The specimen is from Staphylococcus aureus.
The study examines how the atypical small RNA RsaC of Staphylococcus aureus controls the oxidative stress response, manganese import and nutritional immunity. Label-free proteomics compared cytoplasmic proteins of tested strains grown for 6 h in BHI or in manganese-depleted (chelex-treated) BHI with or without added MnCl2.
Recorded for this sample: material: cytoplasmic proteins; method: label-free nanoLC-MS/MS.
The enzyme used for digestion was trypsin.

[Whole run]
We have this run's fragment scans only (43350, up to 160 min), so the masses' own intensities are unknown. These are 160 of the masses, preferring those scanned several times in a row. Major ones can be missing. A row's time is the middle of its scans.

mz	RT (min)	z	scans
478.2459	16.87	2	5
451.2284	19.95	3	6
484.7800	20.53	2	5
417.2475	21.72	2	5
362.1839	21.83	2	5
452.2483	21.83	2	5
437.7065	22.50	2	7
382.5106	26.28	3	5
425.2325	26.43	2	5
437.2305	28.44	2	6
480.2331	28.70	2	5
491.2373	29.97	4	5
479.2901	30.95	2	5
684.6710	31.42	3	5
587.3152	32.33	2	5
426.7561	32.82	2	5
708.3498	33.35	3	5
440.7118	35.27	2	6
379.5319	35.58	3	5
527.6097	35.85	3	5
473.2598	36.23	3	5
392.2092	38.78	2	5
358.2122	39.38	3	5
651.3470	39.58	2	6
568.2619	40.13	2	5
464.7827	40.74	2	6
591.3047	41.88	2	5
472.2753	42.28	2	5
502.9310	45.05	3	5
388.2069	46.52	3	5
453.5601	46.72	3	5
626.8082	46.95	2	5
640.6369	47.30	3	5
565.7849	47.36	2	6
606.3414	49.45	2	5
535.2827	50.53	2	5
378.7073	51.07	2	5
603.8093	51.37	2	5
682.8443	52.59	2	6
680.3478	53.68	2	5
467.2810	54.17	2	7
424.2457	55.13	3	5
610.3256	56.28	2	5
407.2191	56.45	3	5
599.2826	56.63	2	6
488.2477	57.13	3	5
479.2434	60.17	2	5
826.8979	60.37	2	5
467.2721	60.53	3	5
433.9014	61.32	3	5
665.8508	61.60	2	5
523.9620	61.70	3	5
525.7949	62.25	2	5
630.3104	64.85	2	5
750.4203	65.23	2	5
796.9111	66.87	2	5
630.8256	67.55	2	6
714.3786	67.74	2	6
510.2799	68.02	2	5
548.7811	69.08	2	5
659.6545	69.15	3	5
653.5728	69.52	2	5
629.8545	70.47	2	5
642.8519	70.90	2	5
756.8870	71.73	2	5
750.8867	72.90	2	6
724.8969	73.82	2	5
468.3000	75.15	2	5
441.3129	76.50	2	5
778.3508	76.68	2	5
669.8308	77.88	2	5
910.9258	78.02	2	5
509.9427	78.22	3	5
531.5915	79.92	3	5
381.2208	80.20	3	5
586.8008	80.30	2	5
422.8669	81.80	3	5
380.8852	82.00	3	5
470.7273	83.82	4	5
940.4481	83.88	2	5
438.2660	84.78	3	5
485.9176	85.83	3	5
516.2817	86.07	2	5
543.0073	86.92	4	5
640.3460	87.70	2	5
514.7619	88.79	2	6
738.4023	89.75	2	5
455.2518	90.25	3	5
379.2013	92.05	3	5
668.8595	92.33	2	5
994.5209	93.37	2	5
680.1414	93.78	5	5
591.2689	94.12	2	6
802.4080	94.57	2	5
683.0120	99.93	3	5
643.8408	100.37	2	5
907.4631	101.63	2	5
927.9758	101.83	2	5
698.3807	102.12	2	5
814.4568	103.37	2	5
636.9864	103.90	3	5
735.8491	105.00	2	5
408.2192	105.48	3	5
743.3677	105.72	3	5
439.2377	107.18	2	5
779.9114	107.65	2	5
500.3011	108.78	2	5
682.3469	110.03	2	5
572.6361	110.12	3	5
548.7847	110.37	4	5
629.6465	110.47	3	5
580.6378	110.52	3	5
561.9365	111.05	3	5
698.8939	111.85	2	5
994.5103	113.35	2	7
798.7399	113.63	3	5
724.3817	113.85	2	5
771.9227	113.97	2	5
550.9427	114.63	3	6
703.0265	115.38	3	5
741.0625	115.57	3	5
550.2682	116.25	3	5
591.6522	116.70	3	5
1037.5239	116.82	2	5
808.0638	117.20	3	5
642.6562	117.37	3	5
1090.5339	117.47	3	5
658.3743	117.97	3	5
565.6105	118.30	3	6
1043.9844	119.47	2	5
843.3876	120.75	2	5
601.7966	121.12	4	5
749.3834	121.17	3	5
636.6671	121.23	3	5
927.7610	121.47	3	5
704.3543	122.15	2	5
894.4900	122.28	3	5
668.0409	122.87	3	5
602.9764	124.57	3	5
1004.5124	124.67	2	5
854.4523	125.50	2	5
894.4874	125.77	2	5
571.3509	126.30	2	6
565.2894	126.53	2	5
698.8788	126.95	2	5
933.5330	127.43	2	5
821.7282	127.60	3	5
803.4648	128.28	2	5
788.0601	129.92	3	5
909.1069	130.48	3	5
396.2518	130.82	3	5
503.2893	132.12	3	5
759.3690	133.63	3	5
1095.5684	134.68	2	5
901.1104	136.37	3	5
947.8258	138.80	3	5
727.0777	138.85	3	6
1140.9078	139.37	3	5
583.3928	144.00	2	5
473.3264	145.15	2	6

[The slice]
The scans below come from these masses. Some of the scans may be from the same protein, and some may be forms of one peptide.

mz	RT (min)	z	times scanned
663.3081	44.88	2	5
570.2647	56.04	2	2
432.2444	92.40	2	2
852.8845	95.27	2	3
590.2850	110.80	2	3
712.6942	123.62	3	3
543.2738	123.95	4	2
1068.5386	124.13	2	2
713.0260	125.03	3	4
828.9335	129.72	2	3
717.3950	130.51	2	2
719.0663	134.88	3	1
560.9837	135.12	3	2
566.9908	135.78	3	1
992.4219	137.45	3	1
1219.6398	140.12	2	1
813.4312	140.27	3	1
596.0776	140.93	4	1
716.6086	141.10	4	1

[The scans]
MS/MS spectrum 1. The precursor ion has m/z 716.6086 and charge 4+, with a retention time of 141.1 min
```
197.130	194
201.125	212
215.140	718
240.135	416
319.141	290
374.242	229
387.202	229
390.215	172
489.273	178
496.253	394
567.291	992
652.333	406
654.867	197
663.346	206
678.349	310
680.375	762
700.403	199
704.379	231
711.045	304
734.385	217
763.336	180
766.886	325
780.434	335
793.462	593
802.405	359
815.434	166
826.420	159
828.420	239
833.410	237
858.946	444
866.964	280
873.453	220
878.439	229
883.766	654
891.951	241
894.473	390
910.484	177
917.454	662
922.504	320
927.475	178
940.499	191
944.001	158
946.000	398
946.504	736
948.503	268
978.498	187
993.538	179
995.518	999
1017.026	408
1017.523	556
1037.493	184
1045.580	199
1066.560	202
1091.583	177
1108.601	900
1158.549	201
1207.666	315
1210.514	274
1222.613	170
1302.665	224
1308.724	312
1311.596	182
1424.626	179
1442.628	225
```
Peaks accounted for:
197.130: b2-18
201.125: internal-TV
215.140: b2
374.242: y3
489.273: y4
652.333: y5
654.867: y11^2+
678.349: y17^3+
780.434: y6
826.420: y21^3+
883.766: y23^3+
891.951: y15^2+
894.473: y7
917.454: y24^3+
948.503: y16^2+
978.498: y8-17
995.518: y8
1017.026: y17^2+
1017.523: y17^2+ isotope
1066.560: y18^2+
1091.583: y9-17
1108.601: y9
1207.666: y10
1308.724: y11
1311.596: b12
1424.626: b13
Top candidate: LTGDSEEVHIDDLMTVITNKYDNLK
Chance of being right: 99%
Further peaks fit a co-eluting peptide: EKANELLKDNAELIASFSR, 3+, precursor 716.72. Ions: y4 496.253, y5 567.291, y6 680.375, y7 793.462, y8 922.504, y9 993.538, y11 1222.613

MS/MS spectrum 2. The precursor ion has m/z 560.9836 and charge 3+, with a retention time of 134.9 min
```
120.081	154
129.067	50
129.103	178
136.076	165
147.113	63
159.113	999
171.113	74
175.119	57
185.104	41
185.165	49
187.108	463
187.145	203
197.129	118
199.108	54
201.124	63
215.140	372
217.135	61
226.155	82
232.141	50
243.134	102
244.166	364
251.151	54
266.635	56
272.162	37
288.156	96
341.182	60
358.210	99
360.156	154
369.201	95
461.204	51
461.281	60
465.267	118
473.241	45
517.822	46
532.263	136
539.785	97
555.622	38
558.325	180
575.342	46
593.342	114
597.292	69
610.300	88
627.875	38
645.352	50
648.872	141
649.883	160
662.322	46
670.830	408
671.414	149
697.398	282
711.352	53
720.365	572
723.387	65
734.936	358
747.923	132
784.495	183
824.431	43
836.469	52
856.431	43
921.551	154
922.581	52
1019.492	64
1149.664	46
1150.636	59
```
Peaks accounted for:
120.081: imm F
129.103: y1-18
147.113: y1
159.113: a2
171.113: internal-TP-28
187.108: b2
199.108: internal-TP
201.124: internal-VT
226.155: y2-18
244.166: y2
251.151: internal-LH
288.156: b3
341.182: y3-17
358.210: y3
360.156: internal-PFD
461.204: internal-TPFD
461.281: y8^2+
465.267: y12^3+
473.241: internal-PFDL
517.822: y9^2+
558.325: y5
575.342: y10^2+
610.300: internal-PFDLH
648.872: y11^2+
671.414: y6
697.398: y12^2+
723.387: internal-PFDLHL
747.923: y13^2+
784.495: y7
921.551: y8
1149.664: y10
Top candidate: SVTPFDLHLISINPK
Chance of being right: 99%

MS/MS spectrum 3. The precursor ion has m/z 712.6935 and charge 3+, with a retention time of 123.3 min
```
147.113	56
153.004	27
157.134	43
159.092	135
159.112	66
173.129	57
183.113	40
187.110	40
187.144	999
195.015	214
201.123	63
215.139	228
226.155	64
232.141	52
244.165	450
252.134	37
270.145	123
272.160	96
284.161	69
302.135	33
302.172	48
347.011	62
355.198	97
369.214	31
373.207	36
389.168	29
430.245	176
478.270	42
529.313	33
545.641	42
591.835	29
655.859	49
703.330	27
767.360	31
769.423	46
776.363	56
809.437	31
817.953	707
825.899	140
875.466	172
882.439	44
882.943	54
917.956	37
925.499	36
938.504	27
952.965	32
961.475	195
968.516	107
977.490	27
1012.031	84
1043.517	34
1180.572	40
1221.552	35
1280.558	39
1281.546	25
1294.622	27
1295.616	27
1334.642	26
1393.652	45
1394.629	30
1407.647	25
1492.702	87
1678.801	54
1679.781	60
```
Peaks accounted for:
147.113: y1
159.092: imm W
173.129: internal-LS-28
183.113: internal-LS-18
187.144: a2
201.123: internal-LS
215.139: b2
226.155: y2-18
244.165: y2
272.160: internal-LSA
284.161: b3-18
302.172: b3
355.198: b4-18
373.207: b4
430.245: y3
529.313: y4
703.330: y12-17^2+
767.360: y13-18^2+
776.363: y13^2+
825.899: y14^2+
882.439: y15^2+
882.943: y15^2+ isotope
917.956: y16^2+
952.965: y17-17^2+
961.475: y17^2+
1043.517: y9
1180.572: y10
1294.622: y11
1295.616: y11 isotope
Top candidate: TLSAIVEQNHDDNGIVWPK
Chance of being right: 99%

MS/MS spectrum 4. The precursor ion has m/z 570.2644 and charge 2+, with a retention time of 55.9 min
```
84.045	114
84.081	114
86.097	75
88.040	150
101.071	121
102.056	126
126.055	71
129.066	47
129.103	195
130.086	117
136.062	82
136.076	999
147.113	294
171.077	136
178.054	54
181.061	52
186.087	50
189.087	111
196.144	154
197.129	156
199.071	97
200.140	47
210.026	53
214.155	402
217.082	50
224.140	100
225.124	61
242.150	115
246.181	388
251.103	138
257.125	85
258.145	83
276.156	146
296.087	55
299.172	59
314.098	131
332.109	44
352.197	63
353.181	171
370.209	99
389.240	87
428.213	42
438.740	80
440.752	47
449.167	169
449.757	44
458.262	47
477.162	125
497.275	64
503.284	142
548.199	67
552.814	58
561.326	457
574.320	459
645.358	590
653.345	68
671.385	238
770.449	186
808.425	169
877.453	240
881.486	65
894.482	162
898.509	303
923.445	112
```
Peaks accounted for:
84.045: imm E-18
84.081: imm K-17
86.097: imm L/I
88.040: imm D
102.056: a1
129.103: y1-18
130.086: y1-17
136.076: imm Y
147.113: y1
186.087: internal-AN
189.087: a2
199.071: b2-18
217.082: b2
257.125: internal-AAN
258.145: y2-18
276.156: y2
299.172: internal-ANI
314.098: b3-18
332.109: b3
389.240: y3
428.213: internal-ANIE
477.162: b4-18
503.284: y4
548.199: b5-18
574.320: y5
645.358: y6
808.425: y7
923.445: y8
Top candidate: ESDYAANIEK
Chance of being right: 99%
Further peaks fit a co-eluting peptide: QIQVGRPDVK, 2+, precursor 570.33. Ions: b2 242.150, y2 246.181, b3 370.209, y4 458.262, y6 671.385, y7 770.449, b8 894.482, y8 898.509

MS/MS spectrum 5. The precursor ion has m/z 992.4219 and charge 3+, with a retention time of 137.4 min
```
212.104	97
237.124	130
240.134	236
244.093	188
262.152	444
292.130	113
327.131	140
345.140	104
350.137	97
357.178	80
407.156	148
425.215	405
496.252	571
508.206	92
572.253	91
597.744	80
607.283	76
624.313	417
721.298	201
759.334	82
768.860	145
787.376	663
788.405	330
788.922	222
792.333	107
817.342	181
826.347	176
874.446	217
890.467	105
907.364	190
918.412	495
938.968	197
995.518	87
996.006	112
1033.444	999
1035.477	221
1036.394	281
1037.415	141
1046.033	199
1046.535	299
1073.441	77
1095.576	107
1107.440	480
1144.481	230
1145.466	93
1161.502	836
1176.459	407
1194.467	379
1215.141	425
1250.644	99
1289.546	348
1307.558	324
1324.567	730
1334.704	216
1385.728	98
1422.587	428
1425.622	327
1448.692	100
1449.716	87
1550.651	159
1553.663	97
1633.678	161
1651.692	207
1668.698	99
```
Peaks accounted for:
244.093: internal-DQ
262.152: y2
292.130: internal-YQ
327.131: internal-DQT-18
345.140: internal-DQT
350.137: b3
357.178: internal-LDQ
407.156: internal-YQD
425.215: y3
496.252: y4
508.206: internal-DQTY
572.253: y9-18^2+
597.744: b11^2+
607.283: y5-17
624.313: y5
721.298: b6
787.376: y6
792.333: b7
817.342: b15-18^2+
826.347: b15^2+
907.364: b8
918.412: y7
1033.444: y8
1036.394: b9
1107.440: b10
1144.481: y9-17
1161.502: y9
1194.467: b11
1289.546: b12-18
1307.558: b12
1324.567: y10
1422.587: b13
1425.622: y11
1550.651: b14
1553.663: y12
1633.678: b15-18
1651.692: b15
1668.698: y13
Top candidate: DAYSFHADEASLDQTYQDMYQAYSR
Chance of being right: 99%

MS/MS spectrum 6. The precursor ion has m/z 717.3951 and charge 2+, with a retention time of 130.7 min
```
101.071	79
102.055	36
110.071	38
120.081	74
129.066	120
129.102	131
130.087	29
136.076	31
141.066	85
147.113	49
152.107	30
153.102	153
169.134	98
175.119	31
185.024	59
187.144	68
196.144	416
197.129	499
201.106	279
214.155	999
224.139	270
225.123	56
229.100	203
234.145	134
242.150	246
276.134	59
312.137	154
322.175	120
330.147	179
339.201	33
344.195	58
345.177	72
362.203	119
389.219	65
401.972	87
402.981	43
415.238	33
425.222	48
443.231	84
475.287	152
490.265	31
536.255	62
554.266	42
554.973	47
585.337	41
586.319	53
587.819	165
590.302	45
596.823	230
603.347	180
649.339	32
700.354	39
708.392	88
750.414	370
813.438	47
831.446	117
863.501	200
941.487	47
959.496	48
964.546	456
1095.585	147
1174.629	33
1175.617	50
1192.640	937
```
Peaks accounted for:
101.071: a1
120.081: imm F
129.102: y1-18
130.087: y1-17
147.113: y1
201.106: internal-PM-28
214.155: a2
224.139: b2-18
225.123: b2-17
229.100: internal-PM
234.145: y2
242.150: b2
276.134: internal-FQ
312.137: internal-PMT-18
322.175: b3-17
330.147: internal-PMT
339.201: b3
344.195: y3-18
345.177: y3-17
362.203: y3
389.219: internal-LFQ
443.231: internal-LPMT
475.287: y4
490.265: internal-TLFQ
554.266: b5-17
585.337: y5-18
586.319: y5-17
587.819: y10-18^2+
590.302: internal-PMTLF
596.823: y10^2+
603.347: y5
708.392: precursor-18^2+
750.414: y6
813.438: b7-18
831.446: b7
863.501: y7
941.487: b8-18
959.496: b8
964.546: y8
1095.585: y9
1174.629: y10-18
1175.617: y10-17
1192.640: y10
Top candidate: QLPMTLFQIQSK
Chance of being right: 99%

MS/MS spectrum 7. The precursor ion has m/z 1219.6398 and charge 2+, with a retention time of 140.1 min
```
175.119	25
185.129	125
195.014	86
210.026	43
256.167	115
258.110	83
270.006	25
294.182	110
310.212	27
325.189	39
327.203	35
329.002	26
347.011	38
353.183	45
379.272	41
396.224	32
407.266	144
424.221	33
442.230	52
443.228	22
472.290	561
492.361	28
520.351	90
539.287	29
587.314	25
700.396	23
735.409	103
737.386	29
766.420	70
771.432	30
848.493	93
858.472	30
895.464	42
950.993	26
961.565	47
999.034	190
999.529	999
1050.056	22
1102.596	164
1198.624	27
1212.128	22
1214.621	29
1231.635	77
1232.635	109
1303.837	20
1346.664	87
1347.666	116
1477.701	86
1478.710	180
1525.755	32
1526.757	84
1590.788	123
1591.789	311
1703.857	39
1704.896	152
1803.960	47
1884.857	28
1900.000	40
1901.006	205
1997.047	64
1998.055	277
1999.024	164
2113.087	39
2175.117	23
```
Peaks accounted for:
175.119: y1
185.129: b2
256.167: b3
258.110: internal-AAD
294.182: internal-PPV
310.212: internal-PVI
327.203: b4
407.266: internal-PPVI
424.221: b5-18
442.230: b5
472.290: y4
520.351: internal-PPVIL
539.287: b6
587.314: y5
700.396: y6
735.409: b8
771.432: y7
848.493: b9
858.472: y8
961.565: b10
999.034: y18^2+
1102.596: y10
1214.621: y11-17
1231.635: y11
1232.635: y11 isotope
1346.664: y12
1347.666: y12 isotope
1477.701: y13
1590.788: y14
1703.857: y15
1900.000: y17
1997.047: y18
Top candidate: ALAADPPVILMDEPFSALDPISR
Chance of being right: 99%

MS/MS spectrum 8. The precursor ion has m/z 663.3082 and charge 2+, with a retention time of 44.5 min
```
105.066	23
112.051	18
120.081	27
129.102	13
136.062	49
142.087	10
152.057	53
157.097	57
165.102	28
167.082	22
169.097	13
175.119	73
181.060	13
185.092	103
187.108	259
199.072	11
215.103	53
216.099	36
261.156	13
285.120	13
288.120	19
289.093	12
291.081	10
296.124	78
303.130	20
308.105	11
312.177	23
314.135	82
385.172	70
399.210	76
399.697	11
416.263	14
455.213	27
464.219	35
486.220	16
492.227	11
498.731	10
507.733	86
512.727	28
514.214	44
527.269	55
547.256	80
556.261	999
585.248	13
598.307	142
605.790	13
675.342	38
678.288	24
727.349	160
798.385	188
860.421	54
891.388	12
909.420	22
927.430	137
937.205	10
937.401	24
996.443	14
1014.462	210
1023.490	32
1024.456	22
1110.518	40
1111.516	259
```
Peaks accounted for:
157.097: internal-PS-28
167.082: internal-PS-18
175.119: y1
185.092: internal-PS
187.108: a2
215.103: b2
288.120: internal-SEA
296.124: internal-PSE-18
312.177: y2
314.135: internal-PSE
385.172: internal-PSEA
399.210: y3
399.697: y7^2+
455.213: y8-18^2+
464.219: y8^2+
498.731: y9-18^2+
507.733: y9^2+
514.214: internal-PSEAE
527.269: y4
547.256: y10-18^2+
556.261: y10^2+
598.307: y5
605.790: y11^2+
727.349: y6
798.385: y7
909.420: y8-18
927.430: y8
1014.462: y9
1111.516: y10
Top candidate: DVPSEAEAQSHR
Chance of being right: 99%
Further peaks fit a co-eluting peptide: SQSYGQGSDQIR, 2+, precursor 663.31. Ions: b2 216.099, b3 303.130, y3 416.263, y6 675.342, y8 860.421, y9 1023.490, y10 1110.518

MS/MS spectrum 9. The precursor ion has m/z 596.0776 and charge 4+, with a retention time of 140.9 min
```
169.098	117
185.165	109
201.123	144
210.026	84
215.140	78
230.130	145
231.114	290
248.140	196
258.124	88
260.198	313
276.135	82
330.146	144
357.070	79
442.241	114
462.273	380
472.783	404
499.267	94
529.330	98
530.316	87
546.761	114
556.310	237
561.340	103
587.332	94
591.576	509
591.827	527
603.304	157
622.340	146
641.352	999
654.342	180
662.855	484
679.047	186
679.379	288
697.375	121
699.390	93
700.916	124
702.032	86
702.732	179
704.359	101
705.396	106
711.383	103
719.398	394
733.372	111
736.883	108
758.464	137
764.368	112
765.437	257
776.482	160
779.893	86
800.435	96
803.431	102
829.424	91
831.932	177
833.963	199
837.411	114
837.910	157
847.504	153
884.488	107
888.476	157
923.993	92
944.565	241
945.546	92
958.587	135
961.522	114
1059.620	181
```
Peaks accounted for:
201.123: internal-VT
248.140: a2
258.124: b2-18
260.198: y2
276.135: b2
330.146: b3-17
442.241: b4-18
499.267: b5-18
530.316: y9^2+
546.761: b10-18^2+
556.310: y14^3+
591.576: precursor-18^4+
591.827: precursor-17^4+
603.304: b11-18^2+
622.340: y16^3+
641.352: y17^3+
679.047: y18^3+
679.379: y18^3+ isotope
697.375: b7-18
700.916: y12^2+
702.732: y19^3+
758.464: y6
765.437: y13^2+
803.431: b15-18^2+
833.963: y14^2+
884.488: y15^2+
923.993: y16-18^2+
958.587: y8
961.522: y17^2+
1059.620: y9
Top candidate: QFALGPTHEELVTSIVRNELK
Chance of being right: 99%

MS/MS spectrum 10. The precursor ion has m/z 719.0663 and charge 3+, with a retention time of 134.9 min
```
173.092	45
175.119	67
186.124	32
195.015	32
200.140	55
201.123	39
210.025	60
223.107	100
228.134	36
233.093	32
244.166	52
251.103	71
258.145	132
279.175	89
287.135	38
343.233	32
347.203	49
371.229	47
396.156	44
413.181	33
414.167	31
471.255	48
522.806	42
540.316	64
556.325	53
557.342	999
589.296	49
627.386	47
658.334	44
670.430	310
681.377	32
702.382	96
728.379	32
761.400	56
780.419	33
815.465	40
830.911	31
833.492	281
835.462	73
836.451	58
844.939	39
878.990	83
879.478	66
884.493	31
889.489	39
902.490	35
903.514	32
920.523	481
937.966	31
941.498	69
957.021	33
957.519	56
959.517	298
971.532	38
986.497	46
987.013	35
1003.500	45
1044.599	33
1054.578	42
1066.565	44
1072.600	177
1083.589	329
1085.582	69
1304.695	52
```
Peaks accounted for:
173.092: internal-AT
175.119: y1
223.107: internal-YS-28
233.093: internal-YS-18
251.103: internal-YS
258.145: b3
279.175: y5^2+
343.233: a4
347.203: y3
371.229: b4
396.156: internal-YSY-18
414.167: internal-YSY
471.255: b10-18^2+
540.316: y5-17
557.342: y5
627.386: b6
670.430: y6
815.465: b8
833.492: y7
884.493: b9-18
902.490: b9
920.523: y8
941.498: b10-18
959.517: b10
1054.578: b11-18
1066.565: y9-17
1072.600: b11
1083.589: y9
1304.695: b13-18
Top candidate: SGLIKQSTSGIYSYLPLATR
Chance of being right: 99%

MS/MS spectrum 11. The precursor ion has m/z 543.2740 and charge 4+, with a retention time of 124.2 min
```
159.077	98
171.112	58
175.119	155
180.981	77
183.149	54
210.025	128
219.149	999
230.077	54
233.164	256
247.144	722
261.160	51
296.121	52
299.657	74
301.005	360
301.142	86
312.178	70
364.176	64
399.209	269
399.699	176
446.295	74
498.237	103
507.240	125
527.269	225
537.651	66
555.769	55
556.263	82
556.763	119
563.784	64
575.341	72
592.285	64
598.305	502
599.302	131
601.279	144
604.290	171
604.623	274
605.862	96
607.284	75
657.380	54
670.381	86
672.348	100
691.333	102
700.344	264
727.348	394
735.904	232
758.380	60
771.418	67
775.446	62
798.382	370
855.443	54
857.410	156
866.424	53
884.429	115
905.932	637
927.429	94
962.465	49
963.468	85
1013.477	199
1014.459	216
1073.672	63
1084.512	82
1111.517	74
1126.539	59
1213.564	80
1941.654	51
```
Compared with scan 8, the neutral mass is about 844.47 Da heavier. The peaks in common include that scan's y5, y6, y7, y7^2+, y8, y9, y10 and y10^2+.
Peaks accounted for:
175.119: y1
219.149: a2
233.164: internal-FI-28
247.144: b2
261.160: internal-FI
299.657: y5^2+
312.178: y2
364.176: y6^2+
399.209: y3
399.699: y7^2+
527.269: y4
556.263: y10^2+
598.305: y5
601.279: internal-PTMRD
604.290: y16^3+
604.623: y16^3+ isotope
700.344: internal-PTMRDV
727.348: y6
798.382: y7
857.410: y15^2+
905.932: y16^2+
927.429: y8
962.465: y17^2+
1014.459: y9
1111.517: y10
Top candidate: VFIPTMRDVPSEAEAQSHR
Chance of being right: 99%

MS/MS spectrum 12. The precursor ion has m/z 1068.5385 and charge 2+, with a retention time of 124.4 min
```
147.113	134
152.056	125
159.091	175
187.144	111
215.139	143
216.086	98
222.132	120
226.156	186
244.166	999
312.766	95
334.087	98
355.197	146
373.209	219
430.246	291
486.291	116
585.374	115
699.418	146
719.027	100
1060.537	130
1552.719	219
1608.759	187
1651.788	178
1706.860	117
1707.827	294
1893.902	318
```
The same neutral mass as scan 3, at another charge. Recurring here: scan 3's b2, b4, y1, y2 and y3.
Peaks accounted for:
147.113: y1
159.091: imm W
187.144: a2
215.139: b2
226.156: y2-18
244.166: y2
355.197: b4-18
373.209: b4
430.246: y3
486.291: b5
699.418: y6
1706.860: b16
Top candidate: TLSAIVEQNHDDNGIVWPK
Chance of being right: 90%

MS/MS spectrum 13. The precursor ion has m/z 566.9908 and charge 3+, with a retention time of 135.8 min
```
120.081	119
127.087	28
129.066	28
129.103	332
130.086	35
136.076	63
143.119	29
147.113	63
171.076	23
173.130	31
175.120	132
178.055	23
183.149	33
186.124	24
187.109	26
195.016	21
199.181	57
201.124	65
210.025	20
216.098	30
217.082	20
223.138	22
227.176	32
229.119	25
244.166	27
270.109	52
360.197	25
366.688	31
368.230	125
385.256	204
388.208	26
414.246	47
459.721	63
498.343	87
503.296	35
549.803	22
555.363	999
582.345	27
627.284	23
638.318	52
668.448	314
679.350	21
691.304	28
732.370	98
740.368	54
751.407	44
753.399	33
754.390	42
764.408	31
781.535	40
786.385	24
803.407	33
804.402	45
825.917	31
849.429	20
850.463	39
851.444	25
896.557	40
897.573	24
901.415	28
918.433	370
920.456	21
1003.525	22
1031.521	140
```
Peaks accounted for:
120.081: imm F
129.066: b2
175.120: y1
199.181: internal-LI-28
201.124: internal-DL-28
227.176: internal-LI
229.119: internal-DL
366.688: b7^2+
368.230: y3-17
385.256: y3
459.721: b9^2+
498.343: y4
503.296: b5
555.363: y5
668.448: y6
732.370: b7
781.535: y7
786.385: b8-17
803.407: b8
896.557: y8
901.415: b9-17
918.433: b9
1003.525: a10
1031.521: b10
Top candidate: AGVKFNDADLIGLPLR
Chance of being right: 99%

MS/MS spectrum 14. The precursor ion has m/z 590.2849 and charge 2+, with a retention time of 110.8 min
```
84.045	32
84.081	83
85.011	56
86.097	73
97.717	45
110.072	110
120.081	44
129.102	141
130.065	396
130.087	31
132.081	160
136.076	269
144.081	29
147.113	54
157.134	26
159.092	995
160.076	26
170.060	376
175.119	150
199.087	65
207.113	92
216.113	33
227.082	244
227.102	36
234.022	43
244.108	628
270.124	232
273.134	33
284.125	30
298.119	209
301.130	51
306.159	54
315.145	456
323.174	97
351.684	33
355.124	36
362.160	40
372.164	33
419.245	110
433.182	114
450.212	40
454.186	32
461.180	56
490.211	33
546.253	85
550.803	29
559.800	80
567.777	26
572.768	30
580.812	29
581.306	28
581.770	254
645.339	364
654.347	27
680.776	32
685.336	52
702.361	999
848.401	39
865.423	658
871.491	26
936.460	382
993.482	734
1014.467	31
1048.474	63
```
Peaks accounted for:
84.045: imm E-18
86.097: imm L/I
136.076: imm Y
159.092: imm W
175.119: y1
216.113: a2
227.102: internal-PE
244.108: b2
284.125: internal-GPE
306.159: y2
315.145: b3
323.174: y5^2+
351.684: y6^2+
419.245: y3
581.770: precursor-17^2+
645.339: y5
685.336: y6-17
702.361: y6
848.401: y7-17
865.423: y7
936.460: y8
993.482: y9
Top candidate: WGAYGPELMR
Chance of being right: 99%

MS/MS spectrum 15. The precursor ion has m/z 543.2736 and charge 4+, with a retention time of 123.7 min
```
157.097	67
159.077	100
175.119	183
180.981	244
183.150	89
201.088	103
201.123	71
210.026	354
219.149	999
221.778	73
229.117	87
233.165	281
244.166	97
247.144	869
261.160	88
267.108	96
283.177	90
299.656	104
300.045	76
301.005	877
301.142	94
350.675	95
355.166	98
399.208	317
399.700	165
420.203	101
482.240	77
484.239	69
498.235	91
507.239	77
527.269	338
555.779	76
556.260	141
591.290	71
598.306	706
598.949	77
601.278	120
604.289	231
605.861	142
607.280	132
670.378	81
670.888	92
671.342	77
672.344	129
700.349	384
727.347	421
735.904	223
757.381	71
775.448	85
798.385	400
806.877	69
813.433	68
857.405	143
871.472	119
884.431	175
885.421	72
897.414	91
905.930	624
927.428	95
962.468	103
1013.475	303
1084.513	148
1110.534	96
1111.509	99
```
The same precursor as scan 11. Shared peaks include that scan's y7^2+, y8, y10, y10^2+, y15^2+, y16^2+, y16^3+ and y17^2+.
Peaks accounted for:
175.119: y1
201.088: internal-EA
219.149: a2
233.165: internal-FI-28
247.144: b2
261.160: internal-FI
299.656: y5^2+
399.208: y3
399.700: y7^2+
527.269: y4
556.260: y10^2+
598.306: y5
601.278: internal-PTMRD
604.289: y16^3+
700.349: internal-PTMRDV
727.347: y6
798.385: y7
806.877: y14^2+
857.405: y15^2+
897.414: y16-17^2+
905.930: y16^2+
927.428: y8
962.468: y17^2+
1111.509: y10
Top candidate: VFIPTMRDVPSEAEAQSHR
Chance of being right: 99%

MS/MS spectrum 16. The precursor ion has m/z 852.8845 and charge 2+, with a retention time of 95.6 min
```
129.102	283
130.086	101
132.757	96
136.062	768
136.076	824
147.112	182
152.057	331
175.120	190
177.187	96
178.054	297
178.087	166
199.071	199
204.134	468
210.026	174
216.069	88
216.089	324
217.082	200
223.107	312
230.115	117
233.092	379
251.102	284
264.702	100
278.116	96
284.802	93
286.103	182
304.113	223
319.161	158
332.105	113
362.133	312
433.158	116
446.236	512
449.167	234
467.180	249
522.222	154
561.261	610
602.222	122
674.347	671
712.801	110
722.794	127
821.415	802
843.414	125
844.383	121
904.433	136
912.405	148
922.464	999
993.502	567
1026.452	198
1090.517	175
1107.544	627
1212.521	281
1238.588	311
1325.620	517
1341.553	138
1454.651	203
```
Peaks accounted for:
129.102: y1-18
130.086: y1-17
136.076: imm Y
147.112: y1
199.071: internal-SE-18
204.134: y2
217.082: internal-SE
223.107: a2
233.092: b2-18
251.102: b2
286.103: internal-SES-18
304.113: internal-SES
362.133: b3-18
446.236: y4
449.167: b4-18
467.180: b4
561.261: y5
674.347: y6
821.415: y7
922.464: y8
993.502: y9
1090.517: y10-17
1107.544: y10
1238.588: y11
1325.620: y12
1454.651: y13
Top candidate: YSESMNATFLDNQGK
Chance of being right: 99%

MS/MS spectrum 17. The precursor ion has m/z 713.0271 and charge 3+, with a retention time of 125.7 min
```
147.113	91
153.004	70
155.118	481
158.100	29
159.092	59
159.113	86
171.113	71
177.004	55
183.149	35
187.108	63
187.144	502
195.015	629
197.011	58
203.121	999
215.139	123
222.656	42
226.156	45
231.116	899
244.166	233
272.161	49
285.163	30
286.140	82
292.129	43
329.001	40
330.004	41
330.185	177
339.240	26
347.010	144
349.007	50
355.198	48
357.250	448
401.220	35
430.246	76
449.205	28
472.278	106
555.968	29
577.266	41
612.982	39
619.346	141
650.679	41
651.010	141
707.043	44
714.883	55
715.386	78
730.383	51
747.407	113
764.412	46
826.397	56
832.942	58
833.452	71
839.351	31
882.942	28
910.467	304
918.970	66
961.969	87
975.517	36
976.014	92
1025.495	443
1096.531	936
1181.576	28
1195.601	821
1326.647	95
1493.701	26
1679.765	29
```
Peaks accounted for:
147.113: y1
159.092: imm W
187.144: a2
215.139: b2
226.156: y2-18
244.166: y2
355.198: b4-18
430.246: y3
826.397: y14^2+
882.942: y15^2+
961.969: y17^2+
1181.576: y10
Top candidate: TLSAIVEQNHDDN(+0.98)GIVWPK
Chance of being right: 50%
Alternative assignments: another sequence or form (prob. 50%)

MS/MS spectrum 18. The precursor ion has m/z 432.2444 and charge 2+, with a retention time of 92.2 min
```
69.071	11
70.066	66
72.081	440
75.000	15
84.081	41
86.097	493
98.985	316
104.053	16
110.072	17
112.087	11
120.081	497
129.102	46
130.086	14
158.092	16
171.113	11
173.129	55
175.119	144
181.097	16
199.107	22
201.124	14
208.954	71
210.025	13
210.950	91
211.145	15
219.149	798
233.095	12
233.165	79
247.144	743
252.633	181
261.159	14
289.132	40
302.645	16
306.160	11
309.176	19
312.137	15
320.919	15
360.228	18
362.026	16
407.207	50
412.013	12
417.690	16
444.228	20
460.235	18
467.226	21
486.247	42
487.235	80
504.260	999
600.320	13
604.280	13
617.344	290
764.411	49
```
Against scan 15, the neutral mass is about 1306.59 Da lighter. Shared peaks include scan 15's b2 and y1. Shifted by that mass, divided by the ion's charge: scan 15's y16^2+ to 252.633 (y4^2+ here), y17^2+ to 309.176 (y5^2+ here).
Peaks accounted for:
70.066: imm P
72.081: imm V
86.097: imm L/I
104.053: imm M
112.087: imm R-17
120.081: imm F
158.092: y1-17
171.113: internal-PT-28
175.119: y1
181.097: internal-PT-18
199.107: internal-PT
211.145: internal-IP
219.149: a2
233.095: internal-TM
233.165: internal-FI-28
247.144: b2
252.633: y4^2+
261.159: internal-FI
289.132: y2-17
306.160: y2
309.176: y5^2+
360.228: b3
407.207: y3
486.247: y4-18
487.235: y4-17
504.260: y4
600.320: y5-17
617.344: y5
764.411: y6
Top candidate: VFIPTMR
Chance of being right: 99%

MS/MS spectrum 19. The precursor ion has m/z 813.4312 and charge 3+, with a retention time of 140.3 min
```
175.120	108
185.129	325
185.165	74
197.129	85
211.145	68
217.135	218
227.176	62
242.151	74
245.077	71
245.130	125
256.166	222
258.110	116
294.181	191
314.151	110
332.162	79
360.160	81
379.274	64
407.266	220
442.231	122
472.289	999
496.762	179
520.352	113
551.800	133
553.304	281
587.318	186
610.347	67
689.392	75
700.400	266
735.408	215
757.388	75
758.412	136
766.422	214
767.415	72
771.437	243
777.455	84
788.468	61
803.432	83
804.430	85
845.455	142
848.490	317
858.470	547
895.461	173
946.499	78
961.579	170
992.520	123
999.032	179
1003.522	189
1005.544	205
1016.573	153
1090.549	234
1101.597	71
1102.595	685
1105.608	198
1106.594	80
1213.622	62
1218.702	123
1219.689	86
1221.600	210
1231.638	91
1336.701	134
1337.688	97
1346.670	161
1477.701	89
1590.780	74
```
Same neutral mass as scan 7, at another charge and at about the same time. Recurring here: that scan's y7, y8, y10, y11, y12, y13, y14 and y18^2+.
Peaks accounted for:
175.120: y1
185.129: b2
197.129: internal-PV
211.145: internal-PI
217.135: internal-PF-28
227.176: internal-IL
245.077: internal-DE
245.130: internal-PF
256.166: b3
258.110: internal-AAD
294.181: internal-PPV
314.151: internal-PFS-18
332.162: internal-PFS
360.160: internal-LMD
407.266: internal-PPVI
442.231: b5
472.289: y4
520.352: internal-PPVIL
551.800: y10^2+
587.318: y5
700.400: y6
735.408: b8
771.437: y7
848.490: b9
858.470: y8
961.579: b10
999.032: y18^2+
1005.544: y9
1102.595: y10
1213.622: y11-18
1231.638: y11
1336.701: b13
1346.670: y12
1477.701: y13
1590.780: y14
Top candidate: ALAADPPVILMDEPFSALDPISR
Chance of being right: 90%
Further peaks fit a co-eluting peptide: KLAHEINADLIMSGTSGLNAVER, 3+, precursor 813.76. Ions: y8 845.455, y9 946.499, b9 992.520, y10 1003.522, y11 1090.549, b10 1105.608, y12 1221.600

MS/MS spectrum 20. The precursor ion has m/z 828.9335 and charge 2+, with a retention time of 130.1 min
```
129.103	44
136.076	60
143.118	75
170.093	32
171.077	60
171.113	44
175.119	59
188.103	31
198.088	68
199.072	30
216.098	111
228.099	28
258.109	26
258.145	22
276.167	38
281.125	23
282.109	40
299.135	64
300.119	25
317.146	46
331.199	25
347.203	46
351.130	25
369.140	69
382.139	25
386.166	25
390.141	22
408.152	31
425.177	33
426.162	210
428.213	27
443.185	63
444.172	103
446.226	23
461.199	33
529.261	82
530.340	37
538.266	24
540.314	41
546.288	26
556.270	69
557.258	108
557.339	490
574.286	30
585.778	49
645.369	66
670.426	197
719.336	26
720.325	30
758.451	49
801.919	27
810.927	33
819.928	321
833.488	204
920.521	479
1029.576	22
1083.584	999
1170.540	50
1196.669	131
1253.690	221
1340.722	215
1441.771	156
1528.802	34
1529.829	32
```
Compared with scan 10, the neutral mass is about 498.32 Da lighter. The peaks in common include that scan's y1, y3, y5, y6, y7, y8 and y9. Shifted by that mass: that scan's b8 to 317.146 (b3 here), b10 to 461.199 (b5 here), b11 to 574.286 (b6 here).
Peaks accounted for:
136.076: imm Y
143.118: internal-GI-28
171.113: internal-GI
175.119: y1
188.103: a2
198.088: b2-18
199.072: b2-17
216.098: b2
258.145: internal-SGI
276.167: y2
299.135: b3-18
300.119: b3-17
317.146: b3
347.203: y3
386.166: b4-18
443.185: b5-18
444.172: b5-17
461.199: b5
540.314: y5-17
546.288: a6
556.270: b6-18
557.258: b6-17
557.339: y5
574.286: b6
670.426: y6
719.336: b7-18
720.325: b7-17
819.928: precursor-18^2+
833.488: y7
920.521: y8
1083.584: y9
1196.669: y10
1253.690: y11
1340.722: y12
1441.771: y13
1528.802: y14
Top candidate: QSTSGIYSYLPLATR
Chance of being right: 99%

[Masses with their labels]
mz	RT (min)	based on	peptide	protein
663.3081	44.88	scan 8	DVPSEAEAQSHR	proS
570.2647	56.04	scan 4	ESDYAANIEK	proS
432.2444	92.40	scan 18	VFIPTMR	proS
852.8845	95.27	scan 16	YSESMNATFLDNQGK	proS
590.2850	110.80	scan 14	WGAYGPELMR	proS
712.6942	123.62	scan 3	TLSAIVEQNHDDNGIVWPK	proS
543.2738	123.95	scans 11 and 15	VFIPTMRDVPSEAEAQSHR	proS
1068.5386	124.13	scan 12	TLSAIVEQNHDDNGIVWPK	proS
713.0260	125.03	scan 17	TLSAIVEQNHDDN(+0.98)GIVWPK (only a guess)	proS, if the peptide is right
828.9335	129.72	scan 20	QSTSGIYSYLPLATR	proS
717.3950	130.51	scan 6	QLPMTLFQIQSK	proS
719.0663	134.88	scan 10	SGLIKQSTSGIYSYLPLATR	proS
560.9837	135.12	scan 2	SVTPFDLHLISINPK	proS
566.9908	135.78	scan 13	AGVKFNDADLIGLPLR	proS
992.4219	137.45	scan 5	DAYSFHADEASLDQTYQDMYQAYSR	proS
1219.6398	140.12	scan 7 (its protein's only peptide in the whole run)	ALAADPPVILMDEPFSALDPISR	Carnitine transport ATP-binding protein OpuCA (A0A5S9I391) (rests on one peptide)
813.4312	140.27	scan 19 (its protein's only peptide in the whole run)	ALAADPPVILMDEPFSALDPISR	Carnitine transport ATP-binding protein OpuCA (A0A5S9I391) (rests on one peptide)
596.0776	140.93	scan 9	QFALGPTHEELVTSIVRNELK	proS
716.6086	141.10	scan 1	LTGDSEEVHIDDLMTVITNKYDNLK	proS

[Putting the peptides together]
- Scans 1, 2, 3, 4, 5, 6, 8, 9, 10, 11, 12, 13, 14, 15, 16, 18 and 20: 15 peptides of Proline--tRNA ligase (proS, Q99UK9). These scans cover residues 6-24, 29-48, 86-95, 103-123, 127-138, 159-183, 226-235, 417-431, 447-480, 510-525 and 543-567 of its 567 residues. Scan 17 may belong here too.